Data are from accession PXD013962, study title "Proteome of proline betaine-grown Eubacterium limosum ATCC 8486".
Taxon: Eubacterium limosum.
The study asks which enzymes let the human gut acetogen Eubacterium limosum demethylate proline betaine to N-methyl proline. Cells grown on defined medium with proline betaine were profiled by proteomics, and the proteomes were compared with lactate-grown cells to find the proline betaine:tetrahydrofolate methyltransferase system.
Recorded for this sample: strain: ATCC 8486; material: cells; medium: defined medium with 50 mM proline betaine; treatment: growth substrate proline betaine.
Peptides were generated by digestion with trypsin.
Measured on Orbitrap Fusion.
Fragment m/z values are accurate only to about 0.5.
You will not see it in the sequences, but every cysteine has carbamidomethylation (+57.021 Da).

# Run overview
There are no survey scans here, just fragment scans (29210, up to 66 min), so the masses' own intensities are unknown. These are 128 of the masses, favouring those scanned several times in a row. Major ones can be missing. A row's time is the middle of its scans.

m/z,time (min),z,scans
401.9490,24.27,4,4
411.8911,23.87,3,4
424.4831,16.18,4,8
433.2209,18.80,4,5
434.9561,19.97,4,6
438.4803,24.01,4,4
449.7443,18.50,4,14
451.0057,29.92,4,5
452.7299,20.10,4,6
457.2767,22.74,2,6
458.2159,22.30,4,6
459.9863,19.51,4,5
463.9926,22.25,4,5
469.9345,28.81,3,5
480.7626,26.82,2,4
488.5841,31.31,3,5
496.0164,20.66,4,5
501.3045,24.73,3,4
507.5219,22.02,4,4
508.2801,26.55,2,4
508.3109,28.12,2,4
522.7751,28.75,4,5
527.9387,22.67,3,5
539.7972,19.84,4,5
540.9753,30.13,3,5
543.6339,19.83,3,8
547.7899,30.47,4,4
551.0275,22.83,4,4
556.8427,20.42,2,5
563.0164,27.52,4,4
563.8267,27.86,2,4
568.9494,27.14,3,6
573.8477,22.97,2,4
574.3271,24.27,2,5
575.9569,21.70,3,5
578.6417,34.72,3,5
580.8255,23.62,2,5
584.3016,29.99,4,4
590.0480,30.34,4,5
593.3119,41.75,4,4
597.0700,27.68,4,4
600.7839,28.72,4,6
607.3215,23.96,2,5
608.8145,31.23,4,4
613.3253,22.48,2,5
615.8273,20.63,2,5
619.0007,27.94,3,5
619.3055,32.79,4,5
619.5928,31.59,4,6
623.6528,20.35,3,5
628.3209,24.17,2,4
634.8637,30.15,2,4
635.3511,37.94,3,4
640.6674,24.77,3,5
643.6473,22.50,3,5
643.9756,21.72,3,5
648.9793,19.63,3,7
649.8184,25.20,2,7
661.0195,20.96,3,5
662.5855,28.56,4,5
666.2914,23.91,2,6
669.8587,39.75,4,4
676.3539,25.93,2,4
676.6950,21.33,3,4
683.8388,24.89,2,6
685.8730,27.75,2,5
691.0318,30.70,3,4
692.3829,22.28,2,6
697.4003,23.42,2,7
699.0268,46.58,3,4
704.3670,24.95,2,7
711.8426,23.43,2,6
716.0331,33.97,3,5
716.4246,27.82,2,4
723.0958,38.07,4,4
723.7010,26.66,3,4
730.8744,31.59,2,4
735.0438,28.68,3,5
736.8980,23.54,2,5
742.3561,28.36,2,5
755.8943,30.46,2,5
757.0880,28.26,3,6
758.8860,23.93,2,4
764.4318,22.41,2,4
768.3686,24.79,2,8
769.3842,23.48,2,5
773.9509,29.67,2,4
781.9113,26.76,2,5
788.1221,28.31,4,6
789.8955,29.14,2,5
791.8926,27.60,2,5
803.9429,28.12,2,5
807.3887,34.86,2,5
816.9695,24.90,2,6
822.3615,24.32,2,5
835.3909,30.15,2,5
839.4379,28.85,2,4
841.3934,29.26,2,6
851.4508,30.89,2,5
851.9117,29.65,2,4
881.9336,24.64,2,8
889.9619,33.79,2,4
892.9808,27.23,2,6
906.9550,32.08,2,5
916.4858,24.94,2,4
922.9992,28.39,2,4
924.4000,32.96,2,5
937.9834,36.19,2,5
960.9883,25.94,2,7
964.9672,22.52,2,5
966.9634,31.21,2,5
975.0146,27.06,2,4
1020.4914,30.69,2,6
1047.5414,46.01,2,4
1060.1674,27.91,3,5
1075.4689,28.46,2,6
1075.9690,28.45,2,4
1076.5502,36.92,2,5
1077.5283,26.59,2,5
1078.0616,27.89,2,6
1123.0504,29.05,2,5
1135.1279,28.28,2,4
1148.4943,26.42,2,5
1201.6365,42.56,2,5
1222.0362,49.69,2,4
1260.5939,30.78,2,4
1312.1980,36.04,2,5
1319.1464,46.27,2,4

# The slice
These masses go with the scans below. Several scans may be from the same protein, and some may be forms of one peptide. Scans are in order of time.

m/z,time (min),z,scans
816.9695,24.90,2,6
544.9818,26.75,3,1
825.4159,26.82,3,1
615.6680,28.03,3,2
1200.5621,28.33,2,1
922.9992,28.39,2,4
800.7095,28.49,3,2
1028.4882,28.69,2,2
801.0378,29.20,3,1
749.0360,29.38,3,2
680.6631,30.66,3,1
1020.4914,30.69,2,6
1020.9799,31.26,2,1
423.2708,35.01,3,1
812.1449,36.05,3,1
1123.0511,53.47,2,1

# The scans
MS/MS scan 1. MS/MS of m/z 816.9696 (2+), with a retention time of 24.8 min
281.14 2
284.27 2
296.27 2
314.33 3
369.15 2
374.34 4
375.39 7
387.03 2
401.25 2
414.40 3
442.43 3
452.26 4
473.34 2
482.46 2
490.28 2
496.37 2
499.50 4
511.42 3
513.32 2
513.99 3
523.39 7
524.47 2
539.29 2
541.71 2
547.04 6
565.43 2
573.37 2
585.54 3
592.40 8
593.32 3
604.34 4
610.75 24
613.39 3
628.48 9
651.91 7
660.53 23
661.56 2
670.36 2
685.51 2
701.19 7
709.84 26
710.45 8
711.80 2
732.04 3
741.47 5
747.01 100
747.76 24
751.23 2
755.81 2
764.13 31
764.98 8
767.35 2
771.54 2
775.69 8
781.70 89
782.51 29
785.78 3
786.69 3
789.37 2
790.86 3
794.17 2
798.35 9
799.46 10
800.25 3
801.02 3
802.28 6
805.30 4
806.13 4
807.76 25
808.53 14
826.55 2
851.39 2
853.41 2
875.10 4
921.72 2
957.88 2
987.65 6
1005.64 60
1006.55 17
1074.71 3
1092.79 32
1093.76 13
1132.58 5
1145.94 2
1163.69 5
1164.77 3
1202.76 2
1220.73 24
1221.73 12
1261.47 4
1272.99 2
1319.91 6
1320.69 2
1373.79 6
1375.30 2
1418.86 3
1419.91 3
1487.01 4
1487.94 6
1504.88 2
ID: TIVVGASPTPHAEILK
Probability: 0.99
From: Lipoprotein (B2M23_12520, A0AAC9QV52)
Marked peaks: 710.45 -> y6, 1005.64 -> y9, 1092.79 -> y10, 1163.69 -> y11, 1220.73 -> y12, 610.75 -> y12 2+, 1319.91 -> y13, 660.53 -> y13 2+, 1418.86 -> y14, 709.84 -> y14 2+, 314.33 -> b3, 628.48 -> b7, 826.55 -> b9, 1373.79 -> b14, 1487.01 -> b15, 987.65 -> y9-H2O, 1074.71 -> y10-H2O, 1202.76 -> y12-H2O, 296.27 -> b3-H2O, 523.39 -> b6-H2O, 442.43 -> a5, 513.32 -> a6, 524.47 -> b6-H2O 13C, 1006.55 -> y9 13C, 1093.76 -> y10 13C, 1164.77 -> y11 13C, 1221.73 -> y12 13C, 1419.91 -> y14 13C

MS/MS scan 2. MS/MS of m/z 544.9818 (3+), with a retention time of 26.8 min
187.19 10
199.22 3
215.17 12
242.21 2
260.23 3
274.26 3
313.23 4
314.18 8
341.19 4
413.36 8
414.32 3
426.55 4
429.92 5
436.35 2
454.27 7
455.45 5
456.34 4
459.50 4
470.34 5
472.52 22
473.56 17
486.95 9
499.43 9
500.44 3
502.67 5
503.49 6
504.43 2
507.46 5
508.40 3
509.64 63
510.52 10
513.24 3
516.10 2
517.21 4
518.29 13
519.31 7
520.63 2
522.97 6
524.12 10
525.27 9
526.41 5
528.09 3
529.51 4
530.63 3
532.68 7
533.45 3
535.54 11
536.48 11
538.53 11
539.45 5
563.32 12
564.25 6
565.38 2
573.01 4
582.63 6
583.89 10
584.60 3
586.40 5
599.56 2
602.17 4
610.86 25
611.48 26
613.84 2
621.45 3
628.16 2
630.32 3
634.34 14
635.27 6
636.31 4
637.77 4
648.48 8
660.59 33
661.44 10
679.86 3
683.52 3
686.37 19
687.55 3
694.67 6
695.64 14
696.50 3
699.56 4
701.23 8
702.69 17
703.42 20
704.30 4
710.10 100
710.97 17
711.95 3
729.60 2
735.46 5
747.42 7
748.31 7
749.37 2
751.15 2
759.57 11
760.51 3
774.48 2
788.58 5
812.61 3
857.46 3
Same neutral mass as scan 1, in a different charge state, but 2 min later. The peaks in common include that scan's b3, y12 2+, y13 2+ and y14 2+.
ID: TIVVGASPTPHAEILK
Probability: 0.99
From: Lipoprotein (B2M23_12520, A0AAC9QV52)
Marked peaks: 260.23 -> y2, 610.86 -> y12 2+, 660.59 -> y13 2+, 710.10 -> y14 2+, 215.17 -> b2, 314.18 -> b3, 413.36 -> b4, 470.34 -> b5, 187.19 -> a2 or y3 2+, 414.32 -> b4 13C

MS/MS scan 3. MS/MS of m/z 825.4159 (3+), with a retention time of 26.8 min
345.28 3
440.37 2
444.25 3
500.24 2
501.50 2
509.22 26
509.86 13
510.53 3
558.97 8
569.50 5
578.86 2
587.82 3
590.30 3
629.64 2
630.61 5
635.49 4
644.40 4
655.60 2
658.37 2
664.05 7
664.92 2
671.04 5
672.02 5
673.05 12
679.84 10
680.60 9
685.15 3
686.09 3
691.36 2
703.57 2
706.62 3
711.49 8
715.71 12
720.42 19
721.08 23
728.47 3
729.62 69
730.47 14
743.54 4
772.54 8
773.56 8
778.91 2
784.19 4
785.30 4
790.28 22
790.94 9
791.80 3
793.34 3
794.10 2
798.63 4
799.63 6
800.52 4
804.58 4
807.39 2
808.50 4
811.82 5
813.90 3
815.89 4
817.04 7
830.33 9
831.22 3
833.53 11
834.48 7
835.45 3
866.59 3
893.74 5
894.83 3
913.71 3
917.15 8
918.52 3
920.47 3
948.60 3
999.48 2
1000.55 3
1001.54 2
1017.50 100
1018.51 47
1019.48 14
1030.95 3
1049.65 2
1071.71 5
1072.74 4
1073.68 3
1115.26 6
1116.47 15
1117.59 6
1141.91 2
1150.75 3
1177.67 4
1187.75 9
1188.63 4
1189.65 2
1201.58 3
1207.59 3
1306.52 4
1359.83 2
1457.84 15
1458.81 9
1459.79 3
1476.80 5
ID: TKSLAELSDGATIAVPNDTTNEAR
Probability: 0.99
From: Lipoprotein (B2M23_12520, A0AAC9QV52)
Marked peaks: 590.30 -> y5, 691.36 -> y6, 920.47 -> y8, 1017.50 -> y9, 509.22 -> y9 2+, 1116.47 -> y10, 558.97 -> y10 2+, 866.59 -> y17 2+, 743.54 -> b7, 830.33 -> b8, 679.84 -> b14 2+, 1457.84 -> b15, 729.62 -> b15 2+, 999.48 -> y9-H2O, 720.42 -> b15-H2O 2+, 831.22 -> b8 13C, 1018.51 -> y9 13C, 1117.59 -> y10 13C, 1458.81 -> b15 13C

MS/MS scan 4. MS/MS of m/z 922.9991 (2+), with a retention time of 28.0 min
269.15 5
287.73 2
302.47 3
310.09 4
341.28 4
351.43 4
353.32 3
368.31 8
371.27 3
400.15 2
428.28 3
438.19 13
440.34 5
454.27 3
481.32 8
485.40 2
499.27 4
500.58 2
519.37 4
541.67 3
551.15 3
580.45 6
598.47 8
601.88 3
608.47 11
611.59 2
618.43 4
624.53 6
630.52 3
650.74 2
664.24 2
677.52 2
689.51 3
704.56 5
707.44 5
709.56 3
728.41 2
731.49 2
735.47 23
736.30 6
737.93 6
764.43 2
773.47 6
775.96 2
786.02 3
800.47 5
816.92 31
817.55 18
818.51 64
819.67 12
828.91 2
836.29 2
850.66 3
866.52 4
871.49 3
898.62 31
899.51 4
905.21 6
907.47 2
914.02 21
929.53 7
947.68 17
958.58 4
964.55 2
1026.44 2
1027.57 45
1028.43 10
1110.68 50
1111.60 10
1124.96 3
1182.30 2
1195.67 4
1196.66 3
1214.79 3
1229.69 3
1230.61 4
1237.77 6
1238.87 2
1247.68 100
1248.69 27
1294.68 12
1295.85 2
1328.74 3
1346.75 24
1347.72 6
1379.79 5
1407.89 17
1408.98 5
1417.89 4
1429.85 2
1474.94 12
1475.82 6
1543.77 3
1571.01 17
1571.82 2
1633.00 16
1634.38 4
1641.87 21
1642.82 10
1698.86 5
ID: LVSAGAVHYEPLGLYAGK
Probability: 0.99
From: Lipoprotein (B2M23_12520, A0AAC9QV52)
Marked peaks: 438.19 -> y4, 608.47 -> y6, 818.51 -> y8, 947.68 -> y9, 1110.68 -> y10, 1247.68 -> y11, 1346.75 -> y12, 1417.89 -> y13, 1474.94 -> y14, 1633.00 -> y16, 816.92 -> y16 2+, 371.27 -> b4, 428.28 -> b5, 499.27 -> b6, 598.47 -> b7, 735.47 -> b8, 898.62 -> b9, 1027.57 -> b10, 1237.77 -> b12, 1294.68 -> b13, 1407.89 -> b14, 1571.01 -> b15, 1641.87 -> b16, 1698.86 -> b17, 800.47 -> y8-H2O, 929.53 -> y9-H2O, 1229.69 -> y11-H2O, 1230.61 -> y11-NH3, 1328.74 -> y12-H2O, 353.32 -> b4-H2O, 481.32 -> b6-H2O, 580.45 -> b7-H2O, 707.44 -> a8, 1379.79 -> a14, 914.02 -> precursor-H2O 2+, 736.30 -> b8 13C, 819.67 -> y8 13C, 899.51 -> b9 13C, 1028.43 -> b10 13C, 1111.60 -> y10 13C, 1238.87 -> b12 13C, 1248.69 -> y11 13C, 1295.85 -> b13 13C, 1347.72 -> y12 13C, 1408.98 -> b14 13C, 1475.82 -> y14 13C, 1571.82 -> b15 13C, 1642.82 -> b16 13C

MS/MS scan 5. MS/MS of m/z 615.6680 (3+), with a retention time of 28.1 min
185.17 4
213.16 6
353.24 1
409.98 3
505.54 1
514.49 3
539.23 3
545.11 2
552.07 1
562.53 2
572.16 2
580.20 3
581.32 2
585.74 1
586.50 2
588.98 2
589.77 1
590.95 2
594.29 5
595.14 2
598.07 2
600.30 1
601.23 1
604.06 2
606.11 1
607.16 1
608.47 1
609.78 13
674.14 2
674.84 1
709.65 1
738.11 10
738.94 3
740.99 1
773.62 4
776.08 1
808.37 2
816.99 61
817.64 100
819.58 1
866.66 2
ID: LVSAGAVHYEPLGLYAGK
Probability: 0.99
From: Lipoprotein (B2M23_12520, A0AAC9QV52)
Marked peaks: 409.98 -> y8 2+, 738.11 -> y14 2+, 773.62 -> y15 2+, 816.99 -> y16 2+, 213.16 -> b2, 514.49 -> b10 2+, 580.20 -> b7-H2O, 185.17 -> a2, 609.78 -> precursor-H2O 3+

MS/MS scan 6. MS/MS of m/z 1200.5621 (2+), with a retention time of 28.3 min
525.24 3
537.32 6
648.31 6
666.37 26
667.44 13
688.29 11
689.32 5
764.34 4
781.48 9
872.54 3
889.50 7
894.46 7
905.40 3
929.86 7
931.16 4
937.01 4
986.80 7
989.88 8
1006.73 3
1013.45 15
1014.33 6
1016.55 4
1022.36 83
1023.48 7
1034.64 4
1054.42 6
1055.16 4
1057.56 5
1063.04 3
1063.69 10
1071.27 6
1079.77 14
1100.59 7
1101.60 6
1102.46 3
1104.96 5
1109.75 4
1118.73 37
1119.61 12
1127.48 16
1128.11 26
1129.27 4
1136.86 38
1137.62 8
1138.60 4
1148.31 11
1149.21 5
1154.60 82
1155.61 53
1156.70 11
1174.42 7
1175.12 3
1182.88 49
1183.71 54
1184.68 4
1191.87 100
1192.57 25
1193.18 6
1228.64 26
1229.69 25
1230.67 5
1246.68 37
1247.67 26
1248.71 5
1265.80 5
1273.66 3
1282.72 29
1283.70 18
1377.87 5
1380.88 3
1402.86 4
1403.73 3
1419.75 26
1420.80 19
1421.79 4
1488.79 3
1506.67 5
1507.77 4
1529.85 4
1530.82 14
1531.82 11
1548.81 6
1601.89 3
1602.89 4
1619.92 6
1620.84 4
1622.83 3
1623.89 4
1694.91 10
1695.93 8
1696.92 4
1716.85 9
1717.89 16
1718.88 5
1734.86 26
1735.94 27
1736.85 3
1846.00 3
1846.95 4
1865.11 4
ID: ELDANYFQHKPYLDEFNEK
Probability: 0.99
From: Lipoprotein (B2M23_12520, A0AAC9QV52)
Marked peaks: 537.32 -> y4, 666.37 -> y5, 781.48 -> y6, 894.46 -> y7, 1057.56 -> y8, 1154.60 -> y9, 1282.72 -> y10, 1419.75 -> y11, 1694.91 -> y13, 1022.36 -> y16 2+, 1079.77 -> y17 2+, 1246.68 -> b10, 1506.67 -> b12, 1619.92 -> b13, 1734.86 -> b14, 648.31 -> y5-H2O, 764.34 -> y6-NH3, 1529.85 -> y12-H2O, 1530.82 -> y12-NH3, 525.24 -> b5-H2O, 688.29 -> b6-H2O, 1100.59 -> b9-H2O, 1228.64 -> b10-H2O, 1488.79 -> b12-H2O, 1601.89 -> b13-H2O, 1602.89 -> b13-NH3, 1716.85 -> b14-H2O, 1717.89 -> b14-NH3, 1846.00 -> b15-H2O, 1118.73 -> b9 or b18-H2O 2+, 1191.87 -> precursor-H2O 2+, 667.44 -> y5 13C, 1155.61 -> y9 13C, 1247.67 -> b10 13C, 1283.70 -> y10 13C, 1420.80 -> y11 13C, 1507.77 -> b12 13C, 1531.82 -> y12-NH3 13C, 1620.84 -> b13 13C, 1695.93 -> y13 13C, 1718.88 -> b14-NH3 13C, 1735.94 -> b14 13C

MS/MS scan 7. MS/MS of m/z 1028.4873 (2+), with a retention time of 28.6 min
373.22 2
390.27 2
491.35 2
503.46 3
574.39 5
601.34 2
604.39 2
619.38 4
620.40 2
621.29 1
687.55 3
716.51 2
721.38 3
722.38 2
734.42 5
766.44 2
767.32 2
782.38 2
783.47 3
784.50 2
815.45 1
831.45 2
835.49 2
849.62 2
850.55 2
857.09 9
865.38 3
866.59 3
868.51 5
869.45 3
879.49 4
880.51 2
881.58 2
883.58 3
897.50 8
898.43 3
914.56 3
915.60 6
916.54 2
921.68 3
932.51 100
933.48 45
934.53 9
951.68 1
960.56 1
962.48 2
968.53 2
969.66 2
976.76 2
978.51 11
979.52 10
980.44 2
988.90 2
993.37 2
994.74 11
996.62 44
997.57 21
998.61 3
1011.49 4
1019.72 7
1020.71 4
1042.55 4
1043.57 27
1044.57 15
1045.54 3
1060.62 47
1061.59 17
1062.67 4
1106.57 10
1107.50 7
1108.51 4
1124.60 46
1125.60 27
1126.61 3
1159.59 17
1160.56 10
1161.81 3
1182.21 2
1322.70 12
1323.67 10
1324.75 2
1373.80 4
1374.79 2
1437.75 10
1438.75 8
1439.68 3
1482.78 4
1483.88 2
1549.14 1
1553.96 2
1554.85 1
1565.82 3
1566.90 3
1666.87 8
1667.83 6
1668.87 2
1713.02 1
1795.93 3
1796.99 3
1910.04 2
ID: ITEFQDYVQPNM[Oxidation]ALENK
Probability: 0.99
From: Lipoprotein (B2M23_12520, A0AAC9QV52)
Marked peaks: 390.27 -> y3, 503.46 -> y4, 574.39 -> y5, 721.38 -> y6, 835.49 -> y7, 932.51 -> y8, 1060.62 -> y9, 1159.59 -> y10, 1322.70 -> y11, 1437.75 -> y12, 1565.82 -> y13, 783.47 -> y13 2+, 857.09 -> y14 2+, 921.68 -> y15 2+, 491.35 -> b4, 619.38 -> b5, 734.42 -> b6, 897.50 -> b7, 996.62 -> b8, 1124.60 -> b9, 1482.78 -> b12, 1666.87 -> b14, 1795.93 -> b15, 373.22 -> y3-NH3, 914.56 -> y8-H2O, 1042.55 -> y9-H2O, 1043.57 -> y9-NH3, 601.34 -> b5-H2O, 879.49 -> b7-H2O, 978.51 -> b8-H2O, 1106.57 -> b9-H2O, 1019.72 -> precursor-H2O 2+, 620.40 -> b5 13C, 722.38 -> y6 13C, 898.43 -> b7 13C, 933.48 -> y8 13C, 997.57 -> b8 13C, 1044.57 -> y9-NH3 13C, 1061.59 -> y9 13C, 1125.60 -> b9 13C, 1160.56 -> y10 13C, 1323.67 -> y11 13C, 1438.75 -> y12 13C, 1483.88 -> b12 13C, 1566.90 -> y13 13C, 1667.83 -> b14 13C, 1796.99 -> b15 13C

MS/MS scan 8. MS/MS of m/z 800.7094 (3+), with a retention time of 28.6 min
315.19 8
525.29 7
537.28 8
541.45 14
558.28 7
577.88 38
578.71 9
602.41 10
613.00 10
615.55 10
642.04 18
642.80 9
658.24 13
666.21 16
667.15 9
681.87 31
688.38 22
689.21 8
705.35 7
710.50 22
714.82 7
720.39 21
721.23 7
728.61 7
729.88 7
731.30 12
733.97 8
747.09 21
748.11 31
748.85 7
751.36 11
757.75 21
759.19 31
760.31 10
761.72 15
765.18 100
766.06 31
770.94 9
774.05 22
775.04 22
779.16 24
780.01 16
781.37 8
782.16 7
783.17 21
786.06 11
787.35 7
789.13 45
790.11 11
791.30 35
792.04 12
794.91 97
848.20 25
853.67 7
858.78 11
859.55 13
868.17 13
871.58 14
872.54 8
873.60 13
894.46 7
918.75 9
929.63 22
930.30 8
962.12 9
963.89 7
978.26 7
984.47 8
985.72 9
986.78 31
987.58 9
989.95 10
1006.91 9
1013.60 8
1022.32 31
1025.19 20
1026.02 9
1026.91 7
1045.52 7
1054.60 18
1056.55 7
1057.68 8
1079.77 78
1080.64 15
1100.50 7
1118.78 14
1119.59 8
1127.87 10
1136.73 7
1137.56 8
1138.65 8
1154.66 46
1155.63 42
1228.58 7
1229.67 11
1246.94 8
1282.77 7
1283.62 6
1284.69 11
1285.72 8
Same neutral mass as scan 6, in a different charge state and at about the same time. Recurring here: that scan's y5, y6, y7, y8, y9, y10, y16 2+ and y17 2+.
ID: ELDANYFQHKPYLDEFNEK
Probability: 0.99
From: Lipoprotein (B2M23_12520, A0AAC9QV52)
Marked peaks: 537.28 -> y4, 666.21 -> y5, 781.37 -> y6, 894.46 -> y7, 1057.68 -> y8, 1154.66 -> y9, 577.88 -> y9 2+, 1282.77 -> y10, 642.04 -> y10 2+, 710.50 -> y11 2+, 848.20 -> y13 2+, 929.63 -> y14 2+, 986.78 -> y15 2+, 658.24 -> y15 3+, 1022.32 -> y16 2+, 681.87 -> y16 3+, 1079.77 -> y17 2+, 868.17 -> b14 2+, 525.29 -> b5-H2O, 688.38 -> b6-H2O, 1100.50 -> b9-H2O, 1228.58 -> b10-H2O, 794.91 -> precursor-H2O 3+, 689.21 -> b6-H2O 13C, 1155.63 -> y9 13C, 1283.62 -> y10 13C

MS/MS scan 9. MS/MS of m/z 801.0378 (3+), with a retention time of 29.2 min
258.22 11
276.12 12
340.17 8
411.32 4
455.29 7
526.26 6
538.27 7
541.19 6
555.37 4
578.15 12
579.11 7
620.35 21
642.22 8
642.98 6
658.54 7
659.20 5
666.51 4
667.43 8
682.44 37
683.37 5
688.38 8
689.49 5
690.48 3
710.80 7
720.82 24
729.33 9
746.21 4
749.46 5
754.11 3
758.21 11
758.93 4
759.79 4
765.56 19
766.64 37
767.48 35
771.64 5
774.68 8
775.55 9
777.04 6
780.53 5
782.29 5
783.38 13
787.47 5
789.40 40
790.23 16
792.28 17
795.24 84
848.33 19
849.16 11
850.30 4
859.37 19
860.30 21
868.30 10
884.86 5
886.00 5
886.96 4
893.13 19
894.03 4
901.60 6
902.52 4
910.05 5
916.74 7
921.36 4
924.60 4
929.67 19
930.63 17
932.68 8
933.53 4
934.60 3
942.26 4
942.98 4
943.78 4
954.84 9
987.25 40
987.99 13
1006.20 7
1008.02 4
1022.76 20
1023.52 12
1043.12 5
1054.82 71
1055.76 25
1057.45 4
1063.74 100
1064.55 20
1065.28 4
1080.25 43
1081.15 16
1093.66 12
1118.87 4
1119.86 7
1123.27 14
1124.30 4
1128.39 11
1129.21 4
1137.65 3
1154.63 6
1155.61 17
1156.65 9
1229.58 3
Against scan 8, the neutral mass is about 0.99 Da heavier. Recurring here: that scan's b14 2+, y9 2+, y10 2+, y11 2+, y13 2+, y15 2+, y16 2+ and y17 2+.
ID: ELDANYFQHKPYLDEFN[Deamidated]EK
Probability: 0.98
From: Lipoprotein (B2M23_12520, A0AAC9QV52)
Marked peaks: 276.12 -> y2, 538.27 -> y4, 667.43 -> y5, 782.29 -> y6, 1155.61 -> y9, 578.15 -> y9 2+, 642.22 -> y10 2+, 710.80 -> y11 2+, 774.68 -> y12 2+, 848.33 -> y13 2+, 620.35 -> y14 3+, 987.25 -> y15 2+, 1022.76 -> y16 2+, 682.44 -> y16 3+, 1080.25 -> y17 2+, 758.21 -> y18 3+, 868.30 -> b14 2+, 932.68 -> b15 2+, 1006.20 -> b16 2+, 1063.74 -> b17 2+, 258.22 -> y2-H2O, 340.17 -> b3-H2O, 526.26 -> b5-NH3, 688.38 -> b6-H2O, 795.24 -> precursor-H2O 3+, 1156.65 -> y9 13C

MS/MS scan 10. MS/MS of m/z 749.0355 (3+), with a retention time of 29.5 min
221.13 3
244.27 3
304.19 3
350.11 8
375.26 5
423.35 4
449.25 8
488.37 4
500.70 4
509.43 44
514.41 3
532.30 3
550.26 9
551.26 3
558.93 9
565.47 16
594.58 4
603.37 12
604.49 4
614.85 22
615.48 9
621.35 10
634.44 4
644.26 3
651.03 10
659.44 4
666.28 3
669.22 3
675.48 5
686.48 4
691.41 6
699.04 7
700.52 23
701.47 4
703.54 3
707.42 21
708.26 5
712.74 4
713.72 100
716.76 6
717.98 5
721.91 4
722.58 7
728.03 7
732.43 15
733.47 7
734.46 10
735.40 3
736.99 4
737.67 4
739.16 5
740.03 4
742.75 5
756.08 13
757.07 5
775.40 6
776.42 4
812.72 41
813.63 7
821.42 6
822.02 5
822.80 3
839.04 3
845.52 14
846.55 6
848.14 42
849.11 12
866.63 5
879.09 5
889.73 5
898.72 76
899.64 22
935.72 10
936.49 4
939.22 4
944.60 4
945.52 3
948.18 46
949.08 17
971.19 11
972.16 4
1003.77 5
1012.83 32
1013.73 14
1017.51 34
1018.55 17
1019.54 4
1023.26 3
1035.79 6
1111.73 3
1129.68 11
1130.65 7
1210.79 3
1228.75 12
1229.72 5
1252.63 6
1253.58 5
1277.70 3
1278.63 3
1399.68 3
Compared with scan 3, this peptide measures about 229.14 Da lighter. Recurring here: that scan's y6, y9, y9 2+, y10 2+ and y17 2+. Shifted by that mass, divided by the ion's charge: scan 3's b7 to 514.41 (b5 here), b14 2+ to 565.47 (b12 2+ here), b15 to 1228.75 (b13 here), b15 2+ to 614.85 (b13 2+ here).
ID: SLAELSDGATIAVPNDTTNEAR
Probability: 0.98
From: Lipoprotein (B2M23_12520, A0AAC9QV52)
Marked peaks: 375.26 -> y3, 691.41 -> y6, 1017.51 -> y9, 509.43 -> y9 2+, 558.93 -> y10 2+, 594.58 -> y11 2+, 651.03 -> y12 2+, 736.99 -> y14 2+, 866.63 -> y17 2+, 1023.26 -> y20 2+, 514.41 -> b5, 1129.68 -> b12, 565.47 -> b12 2+, 1228.75 -> b13, 614.85 -> b13 2+, 244.27 -> a3, 1018.55 -> y9 13C, 1130.65 -> b12 13C, 1229.72 -> b13 13C

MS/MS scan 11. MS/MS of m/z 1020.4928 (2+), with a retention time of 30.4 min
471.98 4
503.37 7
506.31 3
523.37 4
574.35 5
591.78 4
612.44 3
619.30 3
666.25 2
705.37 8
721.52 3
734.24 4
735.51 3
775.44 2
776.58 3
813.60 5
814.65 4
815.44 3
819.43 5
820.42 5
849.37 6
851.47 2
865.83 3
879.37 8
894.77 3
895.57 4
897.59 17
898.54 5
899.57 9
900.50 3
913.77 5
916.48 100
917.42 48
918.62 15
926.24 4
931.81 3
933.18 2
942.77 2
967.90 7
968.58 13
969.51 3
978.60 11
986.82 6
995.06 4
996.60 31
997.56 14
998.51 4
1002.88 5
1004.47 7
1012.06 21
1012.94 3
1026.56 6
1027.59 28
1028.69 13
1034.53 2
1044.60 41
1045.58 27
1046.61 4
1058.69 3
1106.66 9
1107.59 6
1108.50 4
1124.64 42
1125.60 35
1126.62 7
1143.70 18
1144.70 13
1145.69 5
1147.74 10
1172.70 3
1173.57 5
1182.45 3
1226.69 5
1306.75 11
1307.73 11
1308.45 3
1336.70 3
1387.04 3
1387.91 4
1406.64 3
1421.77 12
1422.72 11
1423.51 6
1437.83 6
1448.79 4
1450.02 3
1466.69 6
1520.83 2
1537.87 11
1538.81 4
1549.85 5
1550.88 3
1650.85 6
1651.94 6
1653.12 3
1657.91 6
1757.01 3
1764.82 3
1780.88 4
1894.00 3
Relative to scan 7, this peptide measures about 15.99 Da lighter. Shared peaks include that scan's b7, b8, b9, y4 and y5. Moved by the same mass: scan 7's b12 to 1466.69, b14 to 1650.85, y6 to 705.37, y7 to 819.43, y8 to 916.48.
ID: ITEFQDYVQPNMALENK
Probability: 0.99
From: Lipoprotein (B2M23_12520, A0AAC9QV52)
Marked peaks: 503.37 -> y4, 574.35 -> y5, 705.37 -> y6, 819.43 -> y7, 916.48 -> y8, 1044.60 -> y9, 1143.70 -> y10, 1306.75 -> y11, 1421.77 -> y12, 1549.85 -> y13, 775.44 -> y13 2+, 897.59 -> b7, 996.60 -> b8, 1124.64 -> b9, 1466.69 -> b12, 1537.87 -> b13, 1650.85 -> b14, 1894.00 -> b16, 899.57 -> y8-NH3, 1026.56 -> y9-H2O, 1027.59 -> y9-NH3, 879.37 -> b7-H2O, 978.60 -> b8-H2O, 1106.66 -> b9-H2O, 1448.79 -> b12-H2O, 1520.83 -> b13-NH3, 968.58 -> a8, 1307.73 -> a11, 900.50 -> y8-NH3 13C, 917.42 -> y8 13C, 997.56 -> b8 13C, 1028.69 -> y9-NH3 13C, 1045.58 -> y9 13C, 1125.60 -> b9 13C, 1144.70 -> y10 13C, 1422.72 -> y12 13C, 1538.81 -> b13 13C, 1550.88 -> y13 13C, 1651.94 -> b14 13C

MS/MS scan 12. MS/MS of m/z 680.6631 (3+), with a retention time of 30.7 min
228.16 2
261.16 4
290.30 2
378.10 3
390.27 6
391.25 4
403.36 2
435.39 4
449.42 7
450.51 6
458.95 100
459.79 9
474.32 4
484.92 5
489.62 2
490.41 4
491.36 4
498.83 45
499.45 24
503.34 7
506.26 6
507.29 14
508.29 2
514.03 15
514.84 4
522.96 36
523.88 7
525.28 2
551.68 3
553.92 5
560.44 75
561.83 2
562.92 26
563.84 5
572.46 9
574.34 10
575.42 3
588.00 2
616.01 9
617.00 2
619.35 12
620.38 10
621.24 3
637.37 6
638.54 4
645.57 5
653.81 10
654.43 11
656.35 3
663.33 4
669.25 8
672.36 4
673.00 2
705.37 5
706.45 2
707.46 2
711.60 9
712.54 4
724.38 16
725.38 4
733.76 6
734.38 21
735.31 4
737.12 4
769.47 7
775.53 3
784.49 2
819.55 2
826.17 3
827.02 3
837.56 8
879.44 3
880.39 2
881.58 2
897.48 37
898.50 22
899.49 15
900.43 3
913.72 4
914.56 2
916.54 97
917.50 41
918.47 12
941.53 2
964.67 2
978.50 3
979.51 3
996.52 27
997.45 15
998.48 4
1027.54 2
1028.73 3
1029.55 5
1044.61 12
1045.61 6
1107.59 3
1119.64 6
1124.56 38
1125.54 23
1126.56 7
Same neutral mass as scan 11, at another charge and at about the same time. Recurring here: that scan's b8, b9, y4, y5, y6, y8, y9 and y13 2+.
ID: ITEFQDYVQPNMALENK
Probability: 0.99
From: Lipoprotein (B2M23_12520, A0AAC9QV52)
Marked peaks: 261.16 -> y2, 390.27 -> y3, 503.34 -> y4, 574.34 -> y5, 705.37 -> y6, 916.54 -> y8, 458.95 -> y8 2+, 1044.61 -> y9, 522.96 -> y9 2+, 572.46 -> y10 2+, 653.81 -> y11 2+, 711.60 -> y12 2+, 775.53 -> y13 2+, 619.35 -> b5, 734.38 -> b6, 897.48 -> b7, 996.52 -> b8, 498.83 -> b8 2+, 1124.56 -> b9, 562.92 -> b9 2+, 514.03 -> y9-H2O 2+, 879.44 -> b7-H2O, 575.42 -> y5 13C, 706.45 -> y6 13C, 735.31 -> b6 13C, 898.50 -> b7 13C, 917.50 -> y8 13C, 997.45 -> b8 13C, 1045.61 -> y9 13C, 1125.54 -> b9 13C

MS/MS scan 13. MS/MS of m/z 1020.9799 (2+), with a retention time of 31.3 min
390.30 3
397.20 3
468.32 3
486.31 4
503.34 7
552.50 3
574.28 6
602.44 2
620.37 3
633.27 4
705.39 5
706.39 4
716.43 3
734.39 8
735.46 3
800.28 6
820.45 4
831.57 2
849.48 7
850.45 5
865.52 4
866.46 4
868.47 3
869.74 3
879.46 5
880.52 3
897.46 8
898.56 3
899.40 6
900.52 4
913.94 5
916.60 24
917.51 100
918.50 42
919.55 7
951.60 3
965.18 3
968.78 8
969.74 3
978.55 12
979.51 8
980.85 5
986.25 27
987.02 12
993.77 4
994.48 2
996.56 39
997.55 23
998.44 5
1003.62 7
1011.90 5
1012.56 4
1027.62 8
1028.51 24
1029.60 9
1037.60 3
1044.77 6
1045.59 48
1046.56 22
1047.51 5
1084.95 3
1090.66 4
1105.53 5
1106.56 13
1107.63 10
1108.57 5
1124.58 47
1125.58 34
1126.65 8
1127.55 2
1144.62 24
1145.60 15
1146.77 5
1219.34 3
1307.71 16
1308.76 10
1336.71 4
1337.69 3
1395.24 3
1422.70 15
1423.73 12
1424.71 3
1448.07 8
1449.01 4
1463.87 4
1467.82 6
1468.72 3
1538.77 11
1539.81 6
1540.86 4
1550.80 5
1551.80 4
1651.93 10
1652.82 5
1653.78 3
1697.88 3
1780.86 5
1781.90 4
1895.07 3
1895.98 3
Relative to scan 11, the neutral mass is about 0.97 Da heavier. The peaks in common include that scan's b7, b8, b9, y4, y5 and y6.
ID: ITEFQDYVQPN[Deamidated]MALENK
Probability: 0.98
From: Lipoprotein (B2M23_12520, A0AAC9QV52)
Marked peaks: 390.30 -> y3, 503.34 -> y4, 574.28 -> y5, 705.39 -> y6, 820.45 -> y7, 917.51 -> y8, 1045.59 -> y9, 1144.62 -> y10, 1307.71 -> y11, 1422.70 -> y12, 1550.80 -> y13, 1697.88 -> y14, 849.48 -> y14 2+, 913.94 -> y15 2+, 734.39 -> b6, 897.46 -> b7, 996.56 -> b8, 1124.58 -> b9, 1336.71 -> b11, 1467.82 -> b12, 1538.77 -> b13, 1651.93 -> b14, 1780.86 -> b15, 1895.07 -> b16, 486.31 -> y4-NH3, 899.40 -> y8-H2O, 1027.62 -> y9-H2O, 1028.51 -> y9-NH3, 602.44 -> b5-NH3, 716.43 -> b6-H2O, 879.46 -> b7-H2O, 978.55 -> b8-H2O, 1106.56 -> b9-H2O, 735.46 -> b6 13C, 898.56 -> b7 13C, 918.50 -> y8 13C, 997.55 -> b8 13C, 1029.60 -> y9-NH3 13C, 1046.56 -> y9 13C, 1107.63 -> b9-H2O 13C, 1125.58 -> b9 13C, 1145.60 -> y10 13C, 1308.76 -> y11 13C, 1337.69 -> b11 13C, 1423.73 -> y12 13C, 1468.72 -> b12 13C, 1539.81 -> b13 13C, 1551.80 -> y13 13C, 1652.82 -> b14 13C, 1781.90 -> b15 13C, 1895.98 -> b16 13C

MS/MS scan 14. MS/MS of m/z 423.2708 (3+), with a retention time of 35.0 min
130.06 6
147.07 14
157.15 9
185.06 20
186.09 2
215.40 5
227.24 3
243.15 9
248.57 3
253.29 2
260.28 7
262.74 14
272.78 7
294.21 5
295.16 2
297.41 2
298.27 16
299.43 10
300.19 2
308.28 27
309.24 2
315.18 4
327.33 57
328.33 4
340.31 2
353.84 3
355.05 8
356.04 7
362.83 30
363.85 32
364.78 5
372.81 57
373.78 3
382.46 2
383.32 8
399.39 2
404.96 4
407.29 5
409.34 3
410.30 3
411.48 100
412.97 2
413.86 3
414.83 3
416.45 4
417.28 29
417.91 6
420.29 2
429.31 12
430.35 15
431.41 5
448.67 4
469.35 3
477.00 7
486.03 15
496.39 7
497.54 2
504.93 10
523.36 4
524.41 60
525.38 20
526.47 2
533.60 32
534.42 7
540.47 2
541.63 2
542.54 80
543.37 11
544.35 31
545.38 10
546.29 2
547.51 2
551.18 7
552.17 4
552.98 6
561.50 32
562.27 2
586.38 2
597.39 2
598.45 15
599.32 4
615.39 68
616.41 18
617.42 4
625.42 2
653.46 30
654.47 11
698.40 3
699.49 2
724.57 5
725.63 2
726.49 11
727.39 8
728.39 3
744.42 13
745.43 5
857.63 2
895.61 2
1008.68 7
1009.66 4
ID: ALLLLEANGLIK
Probability: 0.99
From: Lipoprotein (B2M23_12520, A0AAC9QV52)
Marked peaks: 147.07 -> y1, 260.28 -> y2, 430.35 -> y4, 544.35 -> y5, 615.39 -> y6, 308.28 -> y6 2+, 744.42 -> y7, 372.81 -> y7 2+, 429.31 -> y8 2+, 486.03 -> y9 2+, 542.54 -> y10 2+, 185.06 -> b2, 298.27 -> b3, 524.41 -> b5, 262.74 -> b5 2+, 653.46 -> b6, 327.33 -> b6 2+, 724.57 -> b7, 362.83 -> b7 2+, 895.61 -> b9, 1008.68 -> b10, 504.93 -> b10 2+, 561.50 -> b11 2+, 130.06 -> y1-NH3, 243.15 -> y2-NH3, 363.85 -> y7-H2O 2+, 157.15 -> a2, 417.28 -> precursor-H2O 3+, 431.41 -> y4 13C, 525.38 -> b5 13C, 545.38 -> y5 13C, 616.41 -> y6 13C, 654.47 -> b6 13C, 725.63 -> b7 13C, 745.43 -> y7 13C, 1009.66 -> b10 13C

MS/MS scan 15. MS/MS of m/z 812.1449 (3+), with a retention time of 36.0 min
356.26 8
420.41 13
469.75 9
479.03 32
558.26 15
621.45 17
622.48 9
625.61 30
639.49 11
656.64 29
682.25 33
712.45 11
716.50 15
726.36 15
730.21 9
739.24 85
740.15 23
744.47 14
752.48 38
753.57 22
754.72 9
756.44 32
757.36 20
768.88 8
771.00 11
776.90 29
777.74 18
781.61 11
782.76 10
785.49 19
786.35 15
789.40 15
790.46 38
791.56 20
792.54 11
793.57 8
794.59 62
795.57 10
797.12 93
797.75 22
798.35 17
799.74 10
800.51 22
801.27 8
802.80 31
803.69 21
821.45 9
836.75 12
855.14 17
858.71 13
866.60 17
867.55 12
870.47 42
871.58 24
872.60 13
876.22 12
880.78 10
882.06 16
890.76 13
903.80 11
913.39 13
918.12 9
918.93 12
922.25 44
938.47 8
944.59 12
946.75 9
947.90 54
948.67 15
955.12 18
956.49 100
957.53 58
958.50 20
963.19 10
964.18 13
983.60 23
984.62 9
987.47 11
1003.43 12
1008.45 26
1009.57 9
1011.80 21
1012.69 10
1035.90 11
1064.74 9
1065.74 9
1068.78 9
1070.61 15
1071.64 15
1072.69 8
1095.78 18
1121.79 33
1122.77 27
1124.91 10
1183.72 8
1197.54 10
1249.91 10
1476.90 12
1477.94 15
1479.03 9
ID: ALLLLEANGLIKLNPDAGLSATPK with an M+2 precursor
Probability: 0.98
From: Lipoprotein (B2M23_12520, A0AAC9QV52)
Marked peaks: 744.47 -> y8, 956.49 -> y10, 479.03 -> y10 2+, 1070.61 -> y11, 1183.72 -> y12, 656.64 -> y13 2+, 855.14 -> y17 2+, 890.76 -> y18 2+, 955.12 -> y19 2+, 1011.80 -> y20 2+, 1124.91 -> y22 2+, 1008.45 -> b10, 1121.79 -> b11, 1249.91 -> b12, 625.61 -> b12 2+, 682.25 -> b13 2+, 1476.90 -> b14, 739.24 -> b14 2+, 880.78 -> b17 2+, 726.36 -> y8-H2O, 938.47 -> y10-H2O, 821.45 -> b8-NH3, 957.53 -> y10 13C, 1009.57 -> b10 13C, 1122.77 -> b11 13C

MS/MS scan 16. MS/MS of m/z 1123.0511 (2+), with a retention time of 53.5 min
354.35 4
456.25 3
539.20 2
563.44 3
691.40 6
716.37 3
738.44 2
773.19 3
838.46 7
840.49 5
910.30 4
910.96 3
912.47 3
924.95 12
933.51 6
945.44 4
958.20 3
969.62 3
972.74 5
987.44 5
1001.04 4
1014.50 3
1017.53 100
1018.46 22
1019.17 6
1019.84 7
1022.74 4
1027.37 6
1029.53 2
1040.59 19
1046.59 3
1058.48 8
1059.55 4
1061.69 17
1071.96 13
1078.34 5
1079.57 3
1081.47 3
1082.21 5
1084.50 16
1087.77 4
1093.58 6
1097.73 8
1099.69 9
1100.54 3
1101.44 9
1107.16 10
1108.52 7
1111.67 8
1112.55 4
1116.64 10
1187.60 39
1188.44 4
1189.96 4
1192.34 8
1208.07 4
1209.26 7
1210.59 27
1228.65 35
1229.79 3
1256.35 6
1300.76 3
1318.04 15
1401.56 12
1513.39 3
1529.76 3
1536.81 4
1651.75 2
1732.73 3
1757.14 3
Same neutral mass as scan 10, at another charge, but 24 min later. The peaks in common include that scan's b13, y6 and y9.
ID: SLAELSDGATIAVPNDTTNEAR
Probability: 0.99
From: Lipoprotein (B2M23_12520, A0AAC9QV52)
Marked peaks: 691.40 -> y6, 1017.53 -> y9, 1116.64 -> y10, 1187.60 -> y11, 1300.76 -> y12, 1401.56 -> y13, 1529.76 -> y15, 716.37 -> b7, 773.19 -> b8, 945.44 -> b10, 1058.48 -> b11, 1228.65 -> b13, 1099.69 -> y10-NH3, 1040.59 -> b11-H2O, 1111.67 -> b12-H2O, 1210.59 -> b13-H2O, 1536.81 -> b16-H2O, 1018.46 -> y9 13C, 1059.55 -> b11 13C, 1100.54 -> y10-NH3 13C, 1112.55 -> b12-H2O 13C, 1188.44 -> y11 13C, 1229.79 -> b13 13C

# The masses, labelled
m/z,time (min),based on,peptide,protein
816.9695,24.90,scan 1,TIVVGASPTPHAEILK,Lipoprotein (A0AAC9QV52)
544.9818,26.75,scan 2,TIVVGASPTPHAEILK,Lipoprotein (A0AAC9QV52)
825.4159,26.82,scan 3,TKSLAELSDGATIAVPNDTTNEAR,Lipoprotein (A0AAC9QV52)
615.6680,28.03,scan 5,LVSAGAVHYEPLGLYAGK,Lipoprotein (A0AAC9QV52)
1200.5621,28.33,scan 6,ELDANYFQHKPYLDEFNEK,Lipoprotein (A0AAC9QV52)
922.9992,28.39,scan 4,LVSAGAVHYEPLGLYAGK,Lipoprotein (A0AAC9QV52)
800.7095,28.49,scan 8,ELDANYFQHKPYLDEFNEK,Lipoprotein (A0AAC9QV52)
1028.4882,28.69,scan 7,ITEFQDYVQPNM[Oxidation]ALENK,Lipoprotein (A0AAC9QV52)
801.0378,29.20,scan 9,ELDANYFQHKPYLDEFN[Deamidated]EK,Lipoprotein (A0AAC9QV52)
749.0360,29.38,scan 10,SLAELSDGATIAVPNDTTNEAR,Lipoprotein (A0AAC9QV52)
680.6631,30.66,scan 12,ITEFQDYVQPNMALENK,Lipoprotein (A0AAC9QV52)
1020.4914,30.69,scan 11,ITEFQDYVQPNMALENK,Lipoprotein (A0AAC9QV52)
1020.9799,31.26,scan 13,ITEFQDYVQPN[Deamidated]MALENK,Lipoprotein (A0AAC9QV52)
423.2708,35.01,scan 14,ALLLLEANGLIK,Lipoprotein (A0AAC9QV52)
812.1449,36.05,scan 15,ALLLLEANGLIKLNPDAGLSATPK with an M+2 precursor,Lipoprotein (A0AAC9QV52)
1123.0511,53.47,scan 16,SLAELSDGATIAVPNDTTNEAR,Lipoprotein (A0AAC9QV52)

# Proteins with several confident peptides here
- Scans 1, 2, 3, 4, 5, 6, 7, 8, 9, 10, 11, 12, 13, 14, 15 and 16: 8 peptides of Lipoprotein (B2M23_12520, A0AAC9QV52). These scans cover residues 38-53, 68-103 and 108-173 of its 277 residues.